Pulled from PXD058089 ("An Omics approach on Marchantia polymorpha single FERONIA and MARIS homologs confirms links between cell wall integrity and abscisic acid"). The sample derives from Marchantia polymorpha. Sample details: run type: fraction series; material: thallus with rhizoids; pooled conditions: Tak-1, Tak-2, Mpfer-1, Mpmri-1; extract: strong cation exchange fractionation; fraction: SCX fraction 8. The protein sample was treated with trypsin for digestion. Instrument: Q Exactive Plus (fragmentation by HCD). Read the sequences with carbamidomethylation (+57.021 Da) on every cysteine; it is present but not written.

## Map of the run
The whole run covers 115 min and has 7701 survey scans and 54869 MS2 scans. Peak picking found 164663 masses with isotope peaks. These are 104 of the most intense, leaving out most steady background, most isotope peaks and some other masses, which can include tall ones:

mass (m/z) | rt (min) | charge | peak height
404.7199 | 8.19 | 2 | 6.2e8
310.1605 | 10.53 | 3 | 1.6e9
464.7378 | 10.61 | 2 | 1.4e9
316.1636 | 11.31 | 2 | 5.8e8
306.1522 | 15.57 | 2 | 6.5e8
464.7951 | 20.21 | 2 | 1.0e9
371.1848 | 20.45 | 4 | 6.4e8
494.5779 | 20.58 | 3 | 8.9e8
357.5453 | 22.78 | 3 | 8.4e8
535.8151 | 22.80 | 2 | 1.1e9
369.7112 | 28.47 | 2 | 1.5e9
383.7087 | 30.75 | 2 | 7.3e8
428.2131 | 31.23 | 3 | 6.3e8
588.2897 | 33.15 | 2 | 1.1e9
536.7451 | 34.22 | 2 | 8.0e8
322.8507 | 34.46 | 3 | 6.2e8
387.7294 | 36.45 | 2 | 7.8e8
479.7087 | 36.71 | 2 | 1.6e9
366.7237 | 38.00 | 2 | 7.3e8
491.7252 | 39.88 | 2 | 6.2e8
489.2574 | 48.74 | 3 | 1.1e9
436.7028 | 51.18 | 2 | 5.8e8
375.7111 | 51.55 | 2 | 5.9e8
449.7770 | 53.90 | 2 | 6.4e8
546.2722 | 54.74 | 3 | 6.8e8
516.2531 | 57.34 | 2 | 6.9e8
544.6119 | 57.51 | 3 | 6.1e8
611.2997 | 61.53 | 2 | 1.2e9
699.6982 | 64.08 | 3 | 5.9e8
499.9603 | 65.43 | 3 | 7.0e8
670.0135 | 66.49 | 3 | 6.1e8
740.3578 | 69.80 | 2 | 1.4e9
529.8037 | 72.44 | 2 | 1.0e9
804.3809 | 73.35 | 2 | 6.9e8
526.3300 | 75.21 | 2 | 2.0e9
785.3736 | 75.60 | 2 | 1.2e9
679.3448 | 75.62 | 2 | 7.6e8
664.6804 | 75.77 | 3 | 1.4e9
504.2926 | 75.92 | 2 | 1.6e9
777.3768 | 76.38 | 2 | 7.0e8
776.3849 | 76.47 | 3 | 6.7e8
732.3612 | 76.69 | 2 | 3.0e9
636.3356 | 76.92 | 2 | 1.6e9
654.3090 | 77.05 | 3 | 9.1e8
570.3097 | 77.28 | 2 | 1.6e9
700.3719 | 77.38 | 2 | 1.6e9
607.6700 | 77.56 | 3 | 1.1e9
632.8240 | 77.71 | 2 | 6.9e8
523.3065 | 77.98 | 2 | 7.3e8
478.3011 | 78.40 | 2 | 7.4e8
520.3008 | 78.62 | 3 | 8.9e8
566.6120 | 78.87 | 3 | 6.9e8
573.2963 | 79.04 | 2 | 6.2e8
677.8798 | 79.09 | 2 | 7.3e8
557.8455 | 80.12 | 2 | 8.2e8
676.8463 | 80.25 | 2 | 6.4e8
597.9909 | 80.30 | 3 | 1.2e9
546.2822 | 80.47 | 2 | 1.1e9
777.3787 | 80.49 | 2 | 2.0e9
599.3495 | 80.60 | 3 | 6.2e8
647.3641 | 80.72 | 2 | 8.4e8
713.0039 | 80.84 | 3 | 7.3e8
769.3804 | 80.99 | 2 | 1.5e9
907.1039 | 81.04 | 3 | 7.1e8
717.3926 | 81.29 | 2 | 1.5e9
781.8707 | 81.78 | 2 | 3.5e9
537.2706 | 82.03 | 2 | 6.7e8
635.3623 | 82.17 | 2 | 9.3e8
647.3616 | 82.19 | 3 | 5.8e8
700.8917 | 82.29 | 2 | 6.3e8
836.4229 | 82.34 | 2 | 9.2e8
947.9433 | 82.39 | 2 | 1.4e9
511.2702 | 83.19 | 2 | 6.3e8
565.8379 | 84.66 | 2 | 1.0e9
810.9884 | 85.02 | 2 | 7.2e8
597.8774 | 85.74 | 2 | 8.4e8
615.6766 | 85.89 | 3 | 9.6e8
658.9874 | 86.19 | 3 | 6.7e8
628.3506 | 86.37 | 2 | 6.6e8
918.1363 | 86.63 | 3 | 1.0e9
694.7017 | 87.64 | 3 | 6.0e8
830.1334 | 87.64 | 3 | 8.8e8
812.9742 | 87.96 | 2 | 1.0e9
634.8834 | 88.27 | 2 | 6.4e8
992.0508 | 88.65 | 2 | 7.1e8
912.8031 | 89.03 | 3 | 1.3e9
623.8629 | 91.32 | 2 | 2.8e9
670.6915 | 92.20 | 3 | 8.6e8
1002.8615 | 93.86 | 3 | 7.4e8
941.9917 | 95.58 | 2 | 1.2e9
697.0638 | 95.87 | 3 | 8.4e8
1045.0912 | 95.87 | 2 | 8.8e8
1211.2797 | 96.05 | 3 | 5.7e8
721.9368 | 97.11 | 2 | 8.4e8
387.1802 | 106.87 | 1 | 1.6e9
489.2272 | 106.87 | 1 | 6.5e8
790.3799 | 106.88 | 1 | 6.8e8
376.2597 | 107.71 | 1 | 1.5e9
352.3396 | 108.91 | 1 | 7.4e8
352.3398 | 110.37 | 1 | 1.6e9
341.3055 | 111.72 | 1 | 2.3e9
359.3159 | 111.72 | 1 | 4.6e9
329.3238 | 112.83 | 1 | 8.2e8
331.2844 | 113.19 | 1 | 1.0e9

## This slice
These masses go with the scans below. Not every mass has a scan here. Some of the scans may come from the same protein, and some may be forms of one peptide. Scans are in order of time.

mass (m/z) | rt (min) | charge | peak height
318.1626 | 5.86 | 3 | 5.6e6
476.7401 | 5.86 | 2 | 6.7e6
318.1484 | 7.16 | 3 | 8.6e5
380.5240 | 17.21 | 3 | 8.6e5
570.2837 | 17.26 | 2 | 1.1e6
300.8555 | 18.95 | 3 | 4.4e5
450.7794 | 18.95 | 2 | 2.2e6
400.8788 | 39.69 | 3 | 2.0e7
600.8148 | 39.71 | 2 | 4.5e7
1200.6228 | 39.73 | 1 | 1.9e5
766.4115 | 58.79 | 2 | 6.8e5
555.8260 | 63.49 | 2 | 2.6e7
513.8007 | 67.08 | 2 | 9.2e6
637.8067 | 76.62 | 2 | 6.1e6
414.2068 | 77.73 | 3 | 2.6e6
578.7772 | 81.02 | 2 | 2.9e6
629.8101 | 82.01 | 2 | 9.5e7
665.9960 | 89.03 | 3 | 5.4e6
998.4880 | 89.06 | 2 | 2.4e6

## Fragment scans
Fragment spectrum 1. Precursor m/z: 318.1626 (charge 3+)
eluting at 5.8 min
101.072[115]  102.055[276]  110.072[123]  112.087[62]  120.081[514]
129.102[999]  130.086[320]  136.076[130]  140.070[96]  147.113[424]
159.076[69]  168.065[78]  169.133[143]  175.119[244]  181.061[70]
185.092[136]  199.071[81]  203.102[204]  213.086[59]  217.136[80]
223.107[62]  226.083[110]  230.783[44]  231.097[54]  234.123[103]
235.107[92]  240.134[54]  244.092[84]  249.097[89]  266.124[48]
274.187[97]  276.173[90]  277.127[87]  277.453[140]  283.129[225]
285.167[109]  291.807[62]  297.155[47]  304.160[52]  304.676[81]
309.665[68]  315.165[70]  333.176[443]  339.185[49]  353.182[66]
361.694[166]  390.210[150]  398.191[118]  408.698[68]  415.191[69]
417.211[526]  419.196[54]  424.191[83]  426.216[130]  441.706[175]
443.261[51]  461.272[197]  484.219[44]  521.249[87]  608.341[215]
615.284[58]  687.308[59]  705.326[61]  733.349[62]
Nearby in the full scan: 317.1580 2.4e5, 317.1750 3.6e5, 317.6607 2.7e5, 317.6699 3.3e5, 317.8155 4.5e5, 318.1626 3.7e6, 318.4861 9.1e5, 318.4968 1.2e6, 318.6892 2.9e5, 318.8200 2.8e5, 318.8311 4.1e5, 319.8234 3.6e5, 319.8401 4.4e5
Marked peaks: y(1) (147.113) | y(3) (333.176) | y(4) (461.272) | y(5) (608.341) | y(5)^2 (304.676) | y(6)^2 (361.694) | y(7)^2 (426.216) | b(2) (231.097) | y(1)-H2O (129.102) | y(1)-NH3 (130.086) | y(3)-H2O (315.165) | y(4)-H2O (443.261) | y(6)-NH3^2 (353.182) | y(7)-H2O^2 (417.211) | b(2)-H2O (213.086) | a(2) (203.102) | internal NFK (390.210) | E immonium (102.055) | F immonium (120.081)
Proposed peptide: TENFKGEK
Match probability: 99%
From: Eukaryotic translation initiation factor 3 subunit H (AXG93_2520s1220, A0A176W616)

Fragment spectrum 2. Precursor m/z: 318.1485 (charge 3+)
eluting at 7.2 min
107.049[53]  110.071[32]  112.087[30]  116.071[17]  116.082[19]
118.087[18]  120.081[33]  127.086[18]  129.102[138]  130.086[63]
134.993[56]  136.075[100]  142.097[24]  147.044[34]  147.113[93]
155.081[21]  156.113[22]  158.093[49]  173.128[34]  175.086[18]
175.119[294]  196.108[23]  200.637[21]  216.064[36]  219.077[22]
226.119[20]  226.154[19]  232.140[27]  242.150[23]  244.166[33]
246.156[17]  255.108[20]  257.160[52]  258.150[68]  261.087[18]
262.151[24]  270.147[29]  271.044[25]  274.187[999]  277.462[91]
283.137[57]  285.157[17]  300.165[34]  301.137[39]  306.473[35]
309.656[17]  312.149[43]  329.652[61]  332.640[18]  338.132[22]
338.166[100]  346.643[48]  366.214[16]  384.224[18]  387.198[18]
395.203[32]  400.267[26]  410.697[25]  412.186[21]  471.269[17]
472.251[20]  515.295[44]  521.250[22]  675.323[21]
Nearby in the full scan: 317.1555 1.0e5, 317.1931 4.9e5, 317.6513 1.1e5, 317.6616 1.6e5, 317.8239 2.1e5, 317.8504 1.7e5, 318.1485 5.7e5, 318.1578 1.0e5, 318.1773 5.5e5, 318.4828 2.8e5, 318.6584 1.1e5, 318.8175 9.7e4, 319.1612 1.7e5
Marked peaks: y(1) (147.113) | y(2) (244.166) | y(3) (400.267) | y(3)^2 (200.637) | y(4) (515.295) | y(4)^2 (258.150) | y(5) (675.323) | y(5)^2 (338.166) | y(1)-H2O (129.102) | y(1)-NH3 (130.086) | y(2)-H2O (226.154) | y(5)-NH3^2 (329.652) | y(6)-H2O^2 (410.697) | b(2)-NH3 (261.087) | precursor-H2O^3 (312.149) | R-NH3 immonium (112.087) | Y immonium (136.075)
Proposed peptide: NYCDRPK
Match probability: 99%
From: Chromophore lyase CRL, chloroplastic (AXG93_1712s1180, A0A176VYS9)

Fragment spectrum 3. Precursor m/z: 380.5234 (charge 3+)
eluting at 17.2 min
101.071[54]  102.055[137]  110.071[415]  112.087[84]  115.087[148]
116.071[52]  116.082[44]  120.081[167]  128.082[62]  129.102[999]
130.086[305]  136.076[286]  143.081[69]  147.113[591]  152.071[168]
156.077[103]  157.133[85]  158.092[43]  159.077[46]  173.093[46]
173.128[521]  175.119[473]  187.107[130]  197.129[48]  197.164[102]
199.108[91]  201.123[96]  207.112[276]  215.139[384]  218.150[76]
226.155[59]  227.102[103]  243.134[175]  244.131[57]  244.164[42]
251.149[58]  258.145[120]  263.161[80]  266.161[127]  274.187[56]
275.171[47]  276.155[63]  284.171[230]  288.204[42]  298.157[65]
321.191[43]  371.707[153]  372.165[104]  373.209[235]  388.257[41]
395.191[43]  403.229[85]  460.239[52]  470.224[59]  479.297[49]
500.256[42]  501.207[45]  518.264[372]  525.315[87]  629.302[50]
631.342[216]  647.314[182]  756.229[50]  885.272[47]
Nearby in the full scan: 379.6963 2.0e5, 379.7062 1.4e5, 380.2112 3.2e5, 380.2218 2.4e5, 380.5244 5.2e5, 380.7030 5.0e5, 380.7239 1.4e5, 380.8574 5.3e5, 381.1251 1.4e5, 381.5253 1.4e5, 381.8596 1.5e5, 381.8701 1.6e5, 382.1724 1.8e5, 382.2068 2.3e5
Marked peaks: y(1) (147.113) | y(2) (276.155) | y(9)^2 (470.224) | b(2) (201.123) | b(4) (373.209) | y(1)-H2O (129.102) | y(1)-NH3 (130.086) | y(2)-H2O (258.145) | a(2) (173.128) | a(3) (244.164) | internal ATA (244.131) | E immonium (102.055)
Proposed peptide: TVATAVSSM(ox)EK
Match probability: 90%
From: Uncharacterized protein (AXG93_3271s1390, A0A176VQR5)

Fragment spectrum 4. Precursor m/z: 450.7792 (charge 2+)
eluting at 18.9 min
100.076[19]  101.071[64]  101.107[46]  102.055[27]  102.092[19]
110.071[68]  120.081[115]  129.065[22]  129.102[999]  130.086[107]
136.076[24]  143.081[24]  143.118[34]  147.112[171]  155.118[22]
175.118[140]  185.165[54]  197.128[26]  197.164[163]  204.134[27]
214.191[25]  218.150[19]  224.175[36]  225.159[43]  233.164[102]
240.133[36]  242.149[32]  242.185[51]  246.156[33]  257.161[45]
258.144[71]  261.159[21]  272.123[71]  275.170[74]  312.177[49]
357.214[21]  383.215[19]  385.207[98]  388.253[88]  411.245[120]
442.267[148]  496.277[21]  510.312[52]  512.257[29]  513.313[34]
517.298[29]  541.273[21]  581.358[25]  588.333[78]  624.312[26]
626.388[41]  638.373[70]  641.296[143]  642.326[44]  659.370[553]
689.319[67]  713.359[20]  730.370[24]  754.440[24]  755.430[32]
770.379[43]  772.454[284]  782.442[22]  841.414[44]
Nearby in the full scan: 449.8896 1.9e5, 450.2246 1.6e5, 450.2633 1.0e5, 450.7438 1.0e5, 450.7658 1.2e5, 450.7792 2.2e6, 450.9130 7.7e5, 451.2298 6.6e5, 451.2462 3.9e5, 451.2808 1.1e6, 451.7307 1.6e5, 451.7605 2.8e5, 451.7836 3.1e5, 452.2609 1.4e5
Marked peaks: y(1) (147.112) | y(2) (275.170) | y(3) (388.253) | y(4) (517.298) | y(5) (588.333) | y(6) (659.370) | y(7) (772.454) | b(2) (242.185) | b(6) (626.388) | b(7) (754.440) | y(1)-H2O (129.102) | y(1)-NH3 (130.086) | y(2)-H2O (257.161) | y(2)-NH3 (258.144) | y(7)-NH3 (755.430) | b(2)-H2O (224.175) | b(2)-NH3 (225.159) | b(5)-NH3 (496.277) | a(1) (101.107) | a(2) (214.191) | precursor-NH3^2 (442.267) | internal AAE (272.123) | internal IAAE (385.207) | Q immonium (101.071) | E immonium (102.055)
Proposed peptide: KIAAELQK
Match probability: 99%
From: Uncharacterized protein (AXG93_3271s1390, A0A176VQR5)

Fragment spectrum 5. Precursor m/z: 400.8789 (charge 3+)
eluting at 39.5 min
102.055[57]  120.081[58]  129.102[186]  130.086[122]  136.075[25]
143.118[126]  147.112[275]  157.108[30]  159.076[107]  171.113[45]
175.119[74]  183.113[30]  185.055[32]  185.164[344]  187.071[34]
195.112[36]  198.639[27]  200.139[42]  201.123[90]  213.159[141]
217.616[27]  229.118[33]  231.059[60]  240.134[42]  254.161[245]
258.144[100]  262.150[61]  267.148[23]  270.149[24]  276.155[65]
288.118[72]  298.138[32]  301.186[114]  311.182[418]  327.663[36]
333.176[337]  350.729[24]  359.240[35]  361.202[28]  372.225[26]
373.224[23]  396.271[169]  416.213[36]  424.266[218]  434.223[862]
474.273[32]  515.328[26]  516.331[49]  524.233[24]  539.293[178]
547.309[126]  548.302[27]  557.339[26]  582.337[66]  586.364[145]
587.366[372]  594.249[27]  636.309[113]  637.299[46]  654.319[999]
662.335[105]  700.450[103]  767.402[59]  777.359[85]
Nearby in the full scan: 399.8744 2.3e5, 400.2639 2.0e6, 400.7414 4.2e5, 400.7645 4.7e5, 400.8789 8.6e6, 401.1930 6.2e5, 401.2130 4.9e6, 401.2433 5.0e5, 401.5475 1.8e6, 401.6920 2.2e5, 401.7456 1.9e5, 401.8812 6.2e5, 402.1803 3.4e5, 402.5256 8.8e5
Marked peaks: y(1) (147.112) | y(2) (276.155) | y(3) (333.176) | y(4) (434.223) | y(4)^2 (217.616) | y(5) (547.309) | y(6) (662.335) | y(7) (777.359) | b(2) (254.161) | b(3) (311.182) | b(4) (424.266) | b(5) (539.293) | b(5)^2 (270.149) | b(6) (654.319) | b(6)^2 (327.663) | b(7) (767.402) | y(1)-H2O (129.102) | y(1)-NH3 (130.086) | y(2)-H2O (258.144) | y(4)-H2O (416.213) | b(6)-H2O (636.309) | a(4) (396.271) | internal GI-CO (143.118) | internal TG (159.076) | internal GI (171.113) | internal GE (187.071) | internal ID-CO (201.123) | internal ID (229.118) | internal DD (231.059) | internal TGE (288.118) | E immonium (102.055)
Proposed peptide: RPGIDDITGEK
Match probability: 99%
From: adenylate kinase (AXG93_154s1900, A0A176VLT9)

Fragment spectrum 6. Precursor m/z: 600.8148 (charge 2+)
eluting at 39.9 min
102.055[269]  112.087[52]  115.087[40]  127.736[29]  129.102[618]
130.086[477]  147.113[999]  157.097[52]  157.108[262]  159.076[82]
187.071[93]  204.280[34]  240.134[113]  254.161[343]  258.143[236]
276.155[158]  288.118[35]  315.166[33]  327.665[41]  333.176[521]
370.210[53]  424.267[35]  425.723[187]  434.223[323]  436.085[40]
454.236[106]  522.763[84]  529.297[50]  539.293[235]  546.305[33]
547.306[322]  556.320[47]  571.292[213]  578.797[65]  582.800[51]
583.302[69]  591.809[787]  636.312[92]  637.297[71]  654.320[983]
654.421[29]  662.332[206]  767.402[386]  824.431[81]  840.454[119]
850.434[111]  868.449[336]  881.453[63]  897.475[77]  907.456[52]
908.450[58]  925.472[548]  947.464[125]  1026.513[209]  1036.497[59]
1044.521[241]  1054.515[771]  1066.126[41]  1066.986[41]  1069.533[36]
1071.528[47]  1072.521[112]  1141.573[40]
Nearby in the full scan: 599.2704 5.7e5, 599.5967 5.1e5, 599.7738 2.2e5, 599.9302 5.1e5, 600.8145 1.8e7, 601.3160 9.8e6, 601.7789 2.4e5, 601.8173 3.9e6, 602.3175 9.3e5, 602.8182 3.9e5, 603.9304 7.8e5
Same neutral mass as scan 5, in a different charge state and at about the same time. Shared peaks include scan 5's b(6)^2, b(7), y(1), y(2), y(3), y(4), y(5) and y(6).
Marked peaks: y(1) (147.113) | y(2) (276.155) | y(3) (333.176) | y(4) (434.223) | y(5) (547.306) | y(6) (662.332) | y(9) (947.464) | y(10) (1044.521) | y(10)^2 (522.763) | b(2) (254.161) | b(4) (424.267) | b(5) (539.293) | b(6) (654.320) | b(6)^2 (327.665) | b(7) (767.402) | b(8) (868.449) | b(9) (925.472) | b(10) (1054.515) | y(1)-H2O (129.102) | y(1)-NH3 (130.086) | y(2)-H2O (258.143) | y(3)-H2O (315.166) | y(5)-H2O (529.297) | y(10)-H2O (1026.513) | b(6)-H2O (636.312) | b(6)-NH3 (637.297) | b(8)-H2O (850.434) | b(8)-H2O^2 (425.723) | b(9)-H2O (907.456) | b(9)-NH3 (908.450) | b(9)-H2O^2 (454.236) | b(10)-H2O (1036.497) | a(8) (840.454) | a(9) (897.475) | precursor-H2O^2 (591.809) | internal TG (159.076) | internal GE (187.071) | internal TGE (288.118) | E immonium (102.055) | R-NH3 immonium (112.087)
Proposed peptide: RPGIDDITGEK
Match probability: 99%
From: adenylate kinase (AXG93_154s1900, A0A176VLT9)

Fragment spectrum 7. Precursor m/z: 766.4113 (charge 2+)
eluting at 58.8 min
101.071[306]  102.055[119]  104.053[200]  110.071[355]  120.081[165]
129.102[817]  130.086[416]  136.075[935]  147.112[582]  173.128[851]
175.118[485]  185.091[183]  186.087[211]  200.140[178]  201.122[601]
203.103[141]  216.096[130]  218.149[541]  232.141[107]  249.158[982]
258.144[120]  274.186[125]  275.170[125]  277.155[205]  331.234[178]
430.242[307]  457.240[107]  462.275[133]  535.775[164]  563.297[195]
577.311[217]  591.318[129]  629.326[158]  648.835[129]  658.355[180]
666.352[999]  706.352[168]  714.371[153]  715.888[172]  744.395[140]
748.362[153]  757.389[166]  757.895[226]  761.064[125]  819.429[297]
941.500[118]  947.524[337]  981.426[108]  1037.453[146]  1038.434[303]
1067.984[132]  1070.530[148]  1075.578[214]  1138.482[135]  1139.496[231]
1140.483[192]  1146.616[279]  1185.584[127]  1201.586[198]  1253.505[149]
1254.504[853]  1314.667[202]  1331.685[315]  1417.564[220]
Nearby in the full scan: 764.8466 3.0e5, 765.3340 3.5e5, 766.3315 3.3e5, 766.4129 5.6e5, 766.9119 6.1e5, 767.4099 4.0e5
Marked peaks: y(1) (147.112) | y(2) (218.149) | y(3) (331.234) | y(4) (462.275) | y(5) (591.318) | y(6) (706.352) | y(7) (819.429) | y(8) (947.524) | y(9) (1075.578) | y(10) (1146.616) | y(12) (1331.685) | y(12)^2 (666.352) | y(13)^2 (715.888) | b(2) (201.122) | b(3) (258.144) | b(5) (457.240) | b(9) (941.500) | b(10) (1070.530) | b(10)^2 (535.775) | b(11) (1201.586) | b(12) (1314.667) | y(1)-H2O (129.102) | y(1)-NH3 (130.086) | y(2)-H2O (200.140) | y(11)-NH3^2 (629.326) | b(12)-H2O^2 (648.835) | a(2) (173.128) | precursor-NH3^2 (757.895) | internal GQ (186.087) | Q immonium (101.071) | E immonium (102.055) | M immonium (104.053)
Proposed peptide: TVGQAQKLDEMLAK
Match probability: 99%
From: adenylate kinase (AXG93_154s1900, A0A176VLT9)

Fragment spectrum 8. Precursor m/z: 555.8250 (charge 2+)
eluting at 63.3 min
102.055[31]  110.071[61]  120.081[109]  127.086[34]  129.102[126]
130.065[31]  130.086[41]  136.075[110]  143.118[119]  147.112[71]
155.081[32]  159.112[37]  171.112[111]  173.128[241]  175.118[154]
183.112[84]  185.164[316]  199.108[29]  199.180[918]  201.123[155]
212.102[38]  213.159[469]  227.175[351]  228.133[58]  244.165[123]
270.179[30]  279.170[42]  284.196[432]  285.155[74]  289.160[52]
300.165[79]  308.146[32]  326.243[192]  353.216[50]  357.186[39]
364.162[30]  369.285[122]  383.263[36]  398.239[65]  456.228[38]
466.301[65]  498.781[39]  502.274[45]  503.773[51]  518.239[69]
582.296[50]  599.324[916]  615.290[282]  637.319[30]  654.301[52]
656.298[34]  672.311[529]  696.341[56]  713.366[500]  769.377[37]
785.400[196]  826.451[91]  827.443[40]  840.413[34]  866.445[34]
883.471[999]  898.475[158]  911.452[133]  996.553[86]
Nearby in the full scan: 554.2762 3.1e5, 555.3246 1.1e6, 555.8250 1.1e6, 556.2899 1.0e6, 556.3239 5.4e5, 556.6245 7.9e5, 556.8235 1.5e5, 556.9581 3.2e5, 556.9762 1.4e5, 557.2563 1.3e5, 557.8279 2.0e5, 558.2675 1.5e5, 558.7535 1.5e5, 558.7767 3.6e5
Marked peaks: y(1) (147.112) | y(3) (364.162) | y(5) (518.239) | y(6) (615.290) | y(6)^2 (308.146) | y(7) (672.311) | y(8) (785.400) | y(9) (898.475) | b(2) (213.159) | b(3) (326.243) | y(1)-H2O (129.102) | y(1)-NH3 (130.086) | a(2) (185.164)
Proposed peptide: VILIGPPGCGK
Match probability: 90%
From: adenylate kinase (AXG93_154s1900, A0A176VLT9)
Further peaks fit a co-eluting peptide: LLGLNPNVNR, charge 2, m/z 555.32; its peaks: y(1) (175.118) | b(2) (227.175) | b(3) (284.196) | y(2) (289.160) | y(4) (502.274) | y(5) (599.324) | y(6) (713.366) | y(7) (826.451) | y(8) (883.471) | y(9) (996.553)

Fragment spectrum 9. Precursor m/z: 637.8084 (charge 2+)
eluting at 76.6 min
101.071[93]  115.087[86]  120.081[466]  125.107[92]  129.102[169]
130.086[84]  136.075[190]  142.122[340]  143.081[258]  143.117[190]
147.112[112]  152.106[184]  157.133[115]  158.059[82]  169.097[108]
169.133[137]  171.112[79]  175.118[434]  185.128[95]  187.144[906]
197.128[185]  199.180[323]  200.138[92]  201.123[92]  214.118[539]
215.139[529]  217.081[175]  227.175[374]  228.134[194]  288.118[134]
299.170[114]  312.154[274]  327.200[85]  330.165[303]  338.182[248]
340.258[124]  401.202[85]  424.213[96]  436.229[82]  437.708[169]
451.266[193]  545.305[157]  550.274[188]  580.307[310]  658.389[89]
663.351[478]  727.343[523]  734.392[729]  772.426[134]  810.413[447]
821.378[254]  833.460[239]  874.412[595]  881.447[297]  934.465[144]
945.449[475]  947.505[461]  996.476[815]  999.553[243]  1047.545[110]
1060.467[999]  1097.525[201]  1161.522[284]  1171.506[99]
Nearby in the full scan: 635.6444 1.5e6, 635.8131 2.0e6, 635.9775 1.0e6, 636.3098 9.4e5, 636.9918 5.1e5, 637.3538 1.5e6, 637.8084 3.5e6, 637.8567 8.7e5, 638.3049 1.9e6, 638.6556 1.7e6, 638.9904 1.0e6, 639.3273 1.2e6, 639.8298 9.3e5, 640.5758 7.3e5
Marked peaks: y(1) (175.118) | y(2) (338.182) | y(3) (451.266) | y(4) (580.307) | y(5) (727.343) | y(6) (874.412) | y(6)^2 (437.708) | y(7) (945.449) | y(8) (1060.467) | y(9) (1161.522) | b(2) (215.139) | b(3) (330.165) | b(4) (401.202) | y(6)-CH4SO (810.413) | y(7)-CH4SO (881.447) | y(8)-CH4SO (996.476) | y(9)-CH4SO (1097.525) | b(2)-H2O (197.128) | b(3)-H2O (312.154) | a(2) (187.144) | internal TD (217.081) | internal TDA (288.118) | F immonium (120.081) | Y immonium (136.075)
Proposed peptide: LTDAFM(ox)ELYR
Match probability: 99%
From: Eukaryotic translation initiation factor 3 subunit H (AXG93_2520s1220, A0A176W616)

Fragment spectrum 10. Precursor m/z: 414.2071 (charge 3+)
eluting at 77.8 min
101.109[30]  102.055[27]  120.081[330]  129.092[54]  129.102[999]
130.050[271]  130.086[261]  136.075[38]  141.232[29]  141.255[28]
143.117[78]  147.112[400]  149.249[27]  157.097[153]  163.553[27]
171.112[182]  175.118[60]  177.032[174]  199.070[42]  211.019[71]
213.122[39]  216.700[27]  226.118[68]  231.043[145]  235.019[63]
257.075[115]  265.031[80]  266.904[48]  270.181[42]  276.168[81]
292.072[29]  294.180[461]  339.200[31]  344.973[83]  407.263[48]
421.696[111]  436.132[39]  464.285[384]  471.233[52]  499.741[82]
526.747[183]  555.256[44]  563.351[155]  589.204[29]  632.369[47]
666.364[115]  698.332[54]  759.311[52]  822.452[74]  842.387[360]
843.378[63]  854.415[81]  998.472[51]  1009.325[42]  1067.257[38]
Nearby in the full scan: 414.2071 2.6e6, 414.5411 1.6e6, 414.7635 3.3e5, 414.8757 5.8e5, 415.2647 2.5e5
Marked peaks: -
Proposed peptide: none found

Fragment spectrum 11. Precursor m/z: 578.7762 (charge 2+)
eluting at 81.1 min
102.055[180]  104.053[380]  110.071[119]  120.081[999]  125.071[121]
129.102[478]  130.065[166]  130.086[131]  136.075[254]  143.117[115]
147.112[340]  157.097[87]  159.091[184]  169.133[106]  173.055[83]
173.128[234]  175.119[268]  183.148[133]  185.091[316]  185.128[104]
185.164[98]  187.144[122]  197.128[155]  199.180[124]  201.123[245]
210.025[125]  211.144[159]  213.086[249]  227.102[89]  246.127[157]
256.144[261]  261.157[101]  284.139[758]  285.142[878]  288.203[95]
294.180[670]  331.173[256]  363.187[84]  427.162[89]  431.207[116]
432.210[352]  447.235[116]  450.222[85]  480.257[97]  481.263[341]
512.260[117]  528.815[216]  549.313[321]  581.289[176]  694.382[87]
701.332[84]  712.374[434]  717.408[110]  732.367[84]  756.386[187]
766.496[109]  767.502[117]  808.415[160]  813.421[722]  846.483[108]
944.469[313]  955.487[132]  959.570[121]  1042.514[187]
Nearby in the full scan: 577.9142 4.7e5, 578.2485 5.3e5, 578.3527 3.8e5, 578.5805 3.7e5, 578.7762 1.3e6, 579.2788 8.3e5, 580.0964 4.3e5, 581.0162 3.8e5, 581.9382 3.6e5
Marked peaks: y(1) (175.119) | y(2) (288.203) | y(4) (549.313) | y(5) (712.374) | y(6) (813.421) | y(7) (944.469) | b(2) (213.086) | y(8)-H2O^2 (512.260) | b(4)-H2O (427.162) | a(2) (185.091) | M immonium (104.053) | F immonium (120.081) | Y immonium (136.075)
Proposed peptide: DPMTYFNLR
Match probability: 99%
From: Chromophore lyase CRL, chloroplastic (AXG93_1712s1180, A0A176VYS9)

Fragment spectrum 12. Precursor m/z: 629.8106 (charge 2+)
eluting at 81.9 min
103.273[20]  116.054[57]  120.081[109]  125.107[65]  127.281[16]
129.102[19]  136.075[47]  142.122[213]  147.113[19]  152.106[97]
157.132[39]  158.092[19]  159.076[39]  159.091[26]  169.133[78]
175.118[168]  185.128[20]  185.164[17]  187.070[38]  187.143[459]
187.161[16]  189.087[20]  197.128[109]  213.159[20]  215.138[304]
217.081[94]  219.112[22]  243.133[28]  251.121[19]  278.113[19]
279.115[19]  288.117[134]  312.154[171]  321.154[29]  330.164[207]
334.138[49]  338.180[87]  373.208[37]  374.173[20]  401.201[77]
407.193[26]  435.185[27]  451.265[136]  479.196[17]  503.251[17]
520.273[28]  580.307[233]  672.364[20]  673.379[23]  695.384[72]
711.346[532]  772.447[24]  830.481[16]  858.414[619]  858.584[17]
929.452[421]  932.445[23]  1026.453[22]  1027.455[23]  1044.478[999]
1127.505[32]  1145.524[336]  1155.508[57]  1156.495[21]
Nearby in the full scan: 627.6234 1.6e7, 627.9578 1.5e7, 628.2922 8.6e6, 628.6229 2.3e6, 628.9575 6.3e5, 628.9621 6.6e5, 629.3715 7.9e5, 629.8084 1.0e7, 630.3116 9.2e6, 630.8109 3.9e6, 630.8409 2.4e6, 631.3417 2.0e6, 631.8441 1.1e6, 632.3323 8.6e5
Compared with scan 9, this peptide measures about 16.00 Da lighter. Shared peaks include scan 9's b(2), b(3), b(4), y(1), y(2), y(3) and y(4). Shifted by that mass: that scan's y(5) to 711.346, y(6) to 858.414, y(7) to 929.452, y(8) to 1044.478, y(9) to 1145.524.
Marked peaks: y(1) (175.118) | y(2) (338.180) | y(3) (451.265) | y(4) (580.307) | y(5) (711.346) | y(6) (858.414) | y(7) (929.452) | y(8) (1044.478) | y(9) (1145.524) | b(2) (215.138) | b(3) (330.164) | b(4) (401.201) | y(1)-NH3 (158.092) | y(2)-NH3 (321.154) | y(8)-NH3 (1027.455) | y(9)-H2O (1127.505) | b(2)-H2O (197.128) | b(3)-H2O (312.154) | a(2) (187.143) | a(4) (373.208) | internal DA-CO (159.076) | internal DA (187.070) | internal TD-CO (189.087) | internal TD (217.081) | internal AF (219.112) | internal EL (243.133) | internal FM-CO (251.121) | internal FM (279.115) | internal TDA (288.117) | internal DAF (334.138) | internal MEL (374.173) | internal TDAF (435.185) | internal AFME (479.196) | F immonium (120.081) | Y immonium (136.075)
Proposed peptide: LTDAFMELYR
Match probability: 99%
From: Eukaryotic translation initiation factor 3 subunit H (AXG93_2520s1220, A0A176W616)

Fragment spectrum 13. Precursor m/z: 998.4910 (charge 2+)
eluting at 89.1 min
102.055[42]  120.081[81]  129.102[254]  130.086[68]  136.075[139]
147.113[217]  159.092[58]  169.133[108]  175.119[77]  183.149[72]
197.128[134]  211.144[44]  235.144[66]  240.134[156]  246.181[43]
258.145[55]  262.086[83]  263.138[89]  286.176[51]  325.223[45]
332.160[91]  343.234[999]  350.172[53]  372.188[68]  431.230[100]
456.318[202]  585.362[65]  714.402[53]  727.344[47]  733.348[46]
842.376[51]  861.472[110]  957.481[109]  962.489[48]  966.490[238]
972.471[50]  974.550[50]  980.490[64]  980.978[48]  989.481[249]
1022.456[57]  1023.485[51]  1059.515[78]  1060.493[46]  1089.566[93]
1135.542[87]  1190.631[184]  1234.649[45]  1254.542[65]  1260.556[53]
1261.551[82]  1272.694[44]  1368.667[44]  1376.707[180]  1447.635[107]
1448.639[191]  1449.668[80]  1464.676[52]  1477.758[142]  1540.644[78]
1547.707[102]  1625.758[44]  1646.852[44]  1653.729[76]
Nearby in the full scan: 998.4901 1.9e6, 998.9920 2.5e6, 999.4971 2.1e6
Marked peaks: y(1) (147.113) | y(2) (246.181) | y(3) (343.234) | y(4) (456.318) | y(5) (585.362) | y(6) (714.402) | y(7) (861.472) | y(8) (974.550) | y(10) (1190.631) | y(11) (1376.707) | y(12) (1477.758) | b(2) (258.145) | b(3) (372.188) | b(12) (1540.644) | b(13) (1653.729) | y(1)-H2O (129.102) | y(1)-NH3 (130.086) | y(3)-H2O (325.223) | b(2)-H2O (240.134) | a(1) (102.055) | a(13) (1625.758) | precursor-CH4SO^2 (966.490) | precursor-H2O^2 (989.481) | internal PV-CO (169.133) | internal IP-CO (183.149) | internal PV (197.128) | internal IP (211.144) | internal NM(ox) (262.086) | F immonium (120.081) | W immonium (159.092)
Proposed peptide: EKNM(ox)TWTDIFEEIPVK
Match probability: 99%
From: Eukaryotic translation initiation factor 3 subunit H (AXG93_2520s1220, A0A176W616)

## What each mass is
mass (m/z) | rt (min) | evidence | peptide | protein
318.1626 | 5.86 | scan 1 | TENFKGEK | Eukaryotic translation initiation factor 3 subunit H (A0A176W616)
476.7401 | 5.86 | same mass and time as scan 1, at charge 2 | TENFKGEK | Eukaryotic translation initiation factor 3 subunit H (A0A176W616)
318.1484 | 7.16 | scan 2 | NYCDRPK | Chromophore lyase CRL, chloroplastic (A0A176VYS9)
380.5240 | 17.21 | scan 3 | TVATAVSSM(ox)EK | Uncharacterized protein (A0A176VQR5)
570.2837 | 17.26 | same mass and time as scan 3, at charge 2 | TVATAVSSM(ox)EK | Uncharacterized protein (A0A176VQR5)
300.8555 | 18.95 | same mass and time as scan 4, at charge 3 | KIAAELQK | Uncharacterized protein (A0A176VQR5)
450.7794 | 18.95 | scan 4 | KIAAELQK | Uncharacterized protein (A0A176VQR5)
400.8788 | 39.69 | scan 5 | RPGIDDITGEK | adenylate kinase (A0A176VLT9)
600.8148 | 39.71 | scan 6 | RPGIDDITGEK | adenylate kinase (A0A176VLT9)
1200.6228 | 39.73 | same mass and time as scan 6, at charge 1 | RPGIDDITGEK | adenylate kinase (A0A176VLT9)
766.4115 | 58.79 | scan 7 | TVGQAQKLDEMLAK | adenylate kinase (A0A176VLT9)
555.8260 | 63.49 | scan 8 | VILIGPPGCGK | adenylate kinase (A0A176VLT9)
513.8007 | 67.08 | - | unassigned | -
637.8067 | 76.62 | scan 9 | LTDAFM(ox)ELYR | Eukaryotic translation initiation factor 3 subunit H (A0A176W616)
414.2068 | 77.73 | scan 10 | unassigned | -
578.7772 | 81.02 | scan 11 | DPMTYFNLR | Chromophore lyase CRL, chloroplastic (A0A176VYS9)
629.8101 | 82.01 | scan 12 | LTDAFMELYR | Eukaryotic translation initiation factor 3 subunit H (A0A176W616)
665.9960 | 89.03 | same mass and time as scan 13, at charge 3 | EKNM(ox)TWTDIFEEIPVK | Eukaryotic translation initiation factor 3 subunit H (A0A176W616)
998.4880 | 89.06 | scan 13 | EKNM(ox)TWTDIFEEIPVK | Eukaryotic translation initiation factor 3 subunit H (A0A176W616)

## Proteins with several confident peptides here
- Scans 1, 9, 12 and 13: 3 peptides of Eukaryotic translation initiation factor 3 subunit H (AXG93_2520s1220, A0A176W616). These scans cover residues 200-217 and 220-235 of its 382 residues.
- Scans 2 and 11: 2 peptides of Chromophore lyase CRL, chloroplastic (AXG93_1712s1180, A0A176VYS9). These scans cover residues 94-102 and 165-171 of its 292 residues.
- Scans 3 and 4: 2 peptides of Uncharacterized protein (AXG93_3271s1390, A0A176VQR5). These scans cover residues 22-32 and 50-57 of its 241 residues.
- Scans 5, 6, 7 and 8: 3 peptides of adenylate kinase (AXG93_154s1900, A0A176VLT9). These scans cover residues 32-42, 118-131 and 175-185 of its 262 residues.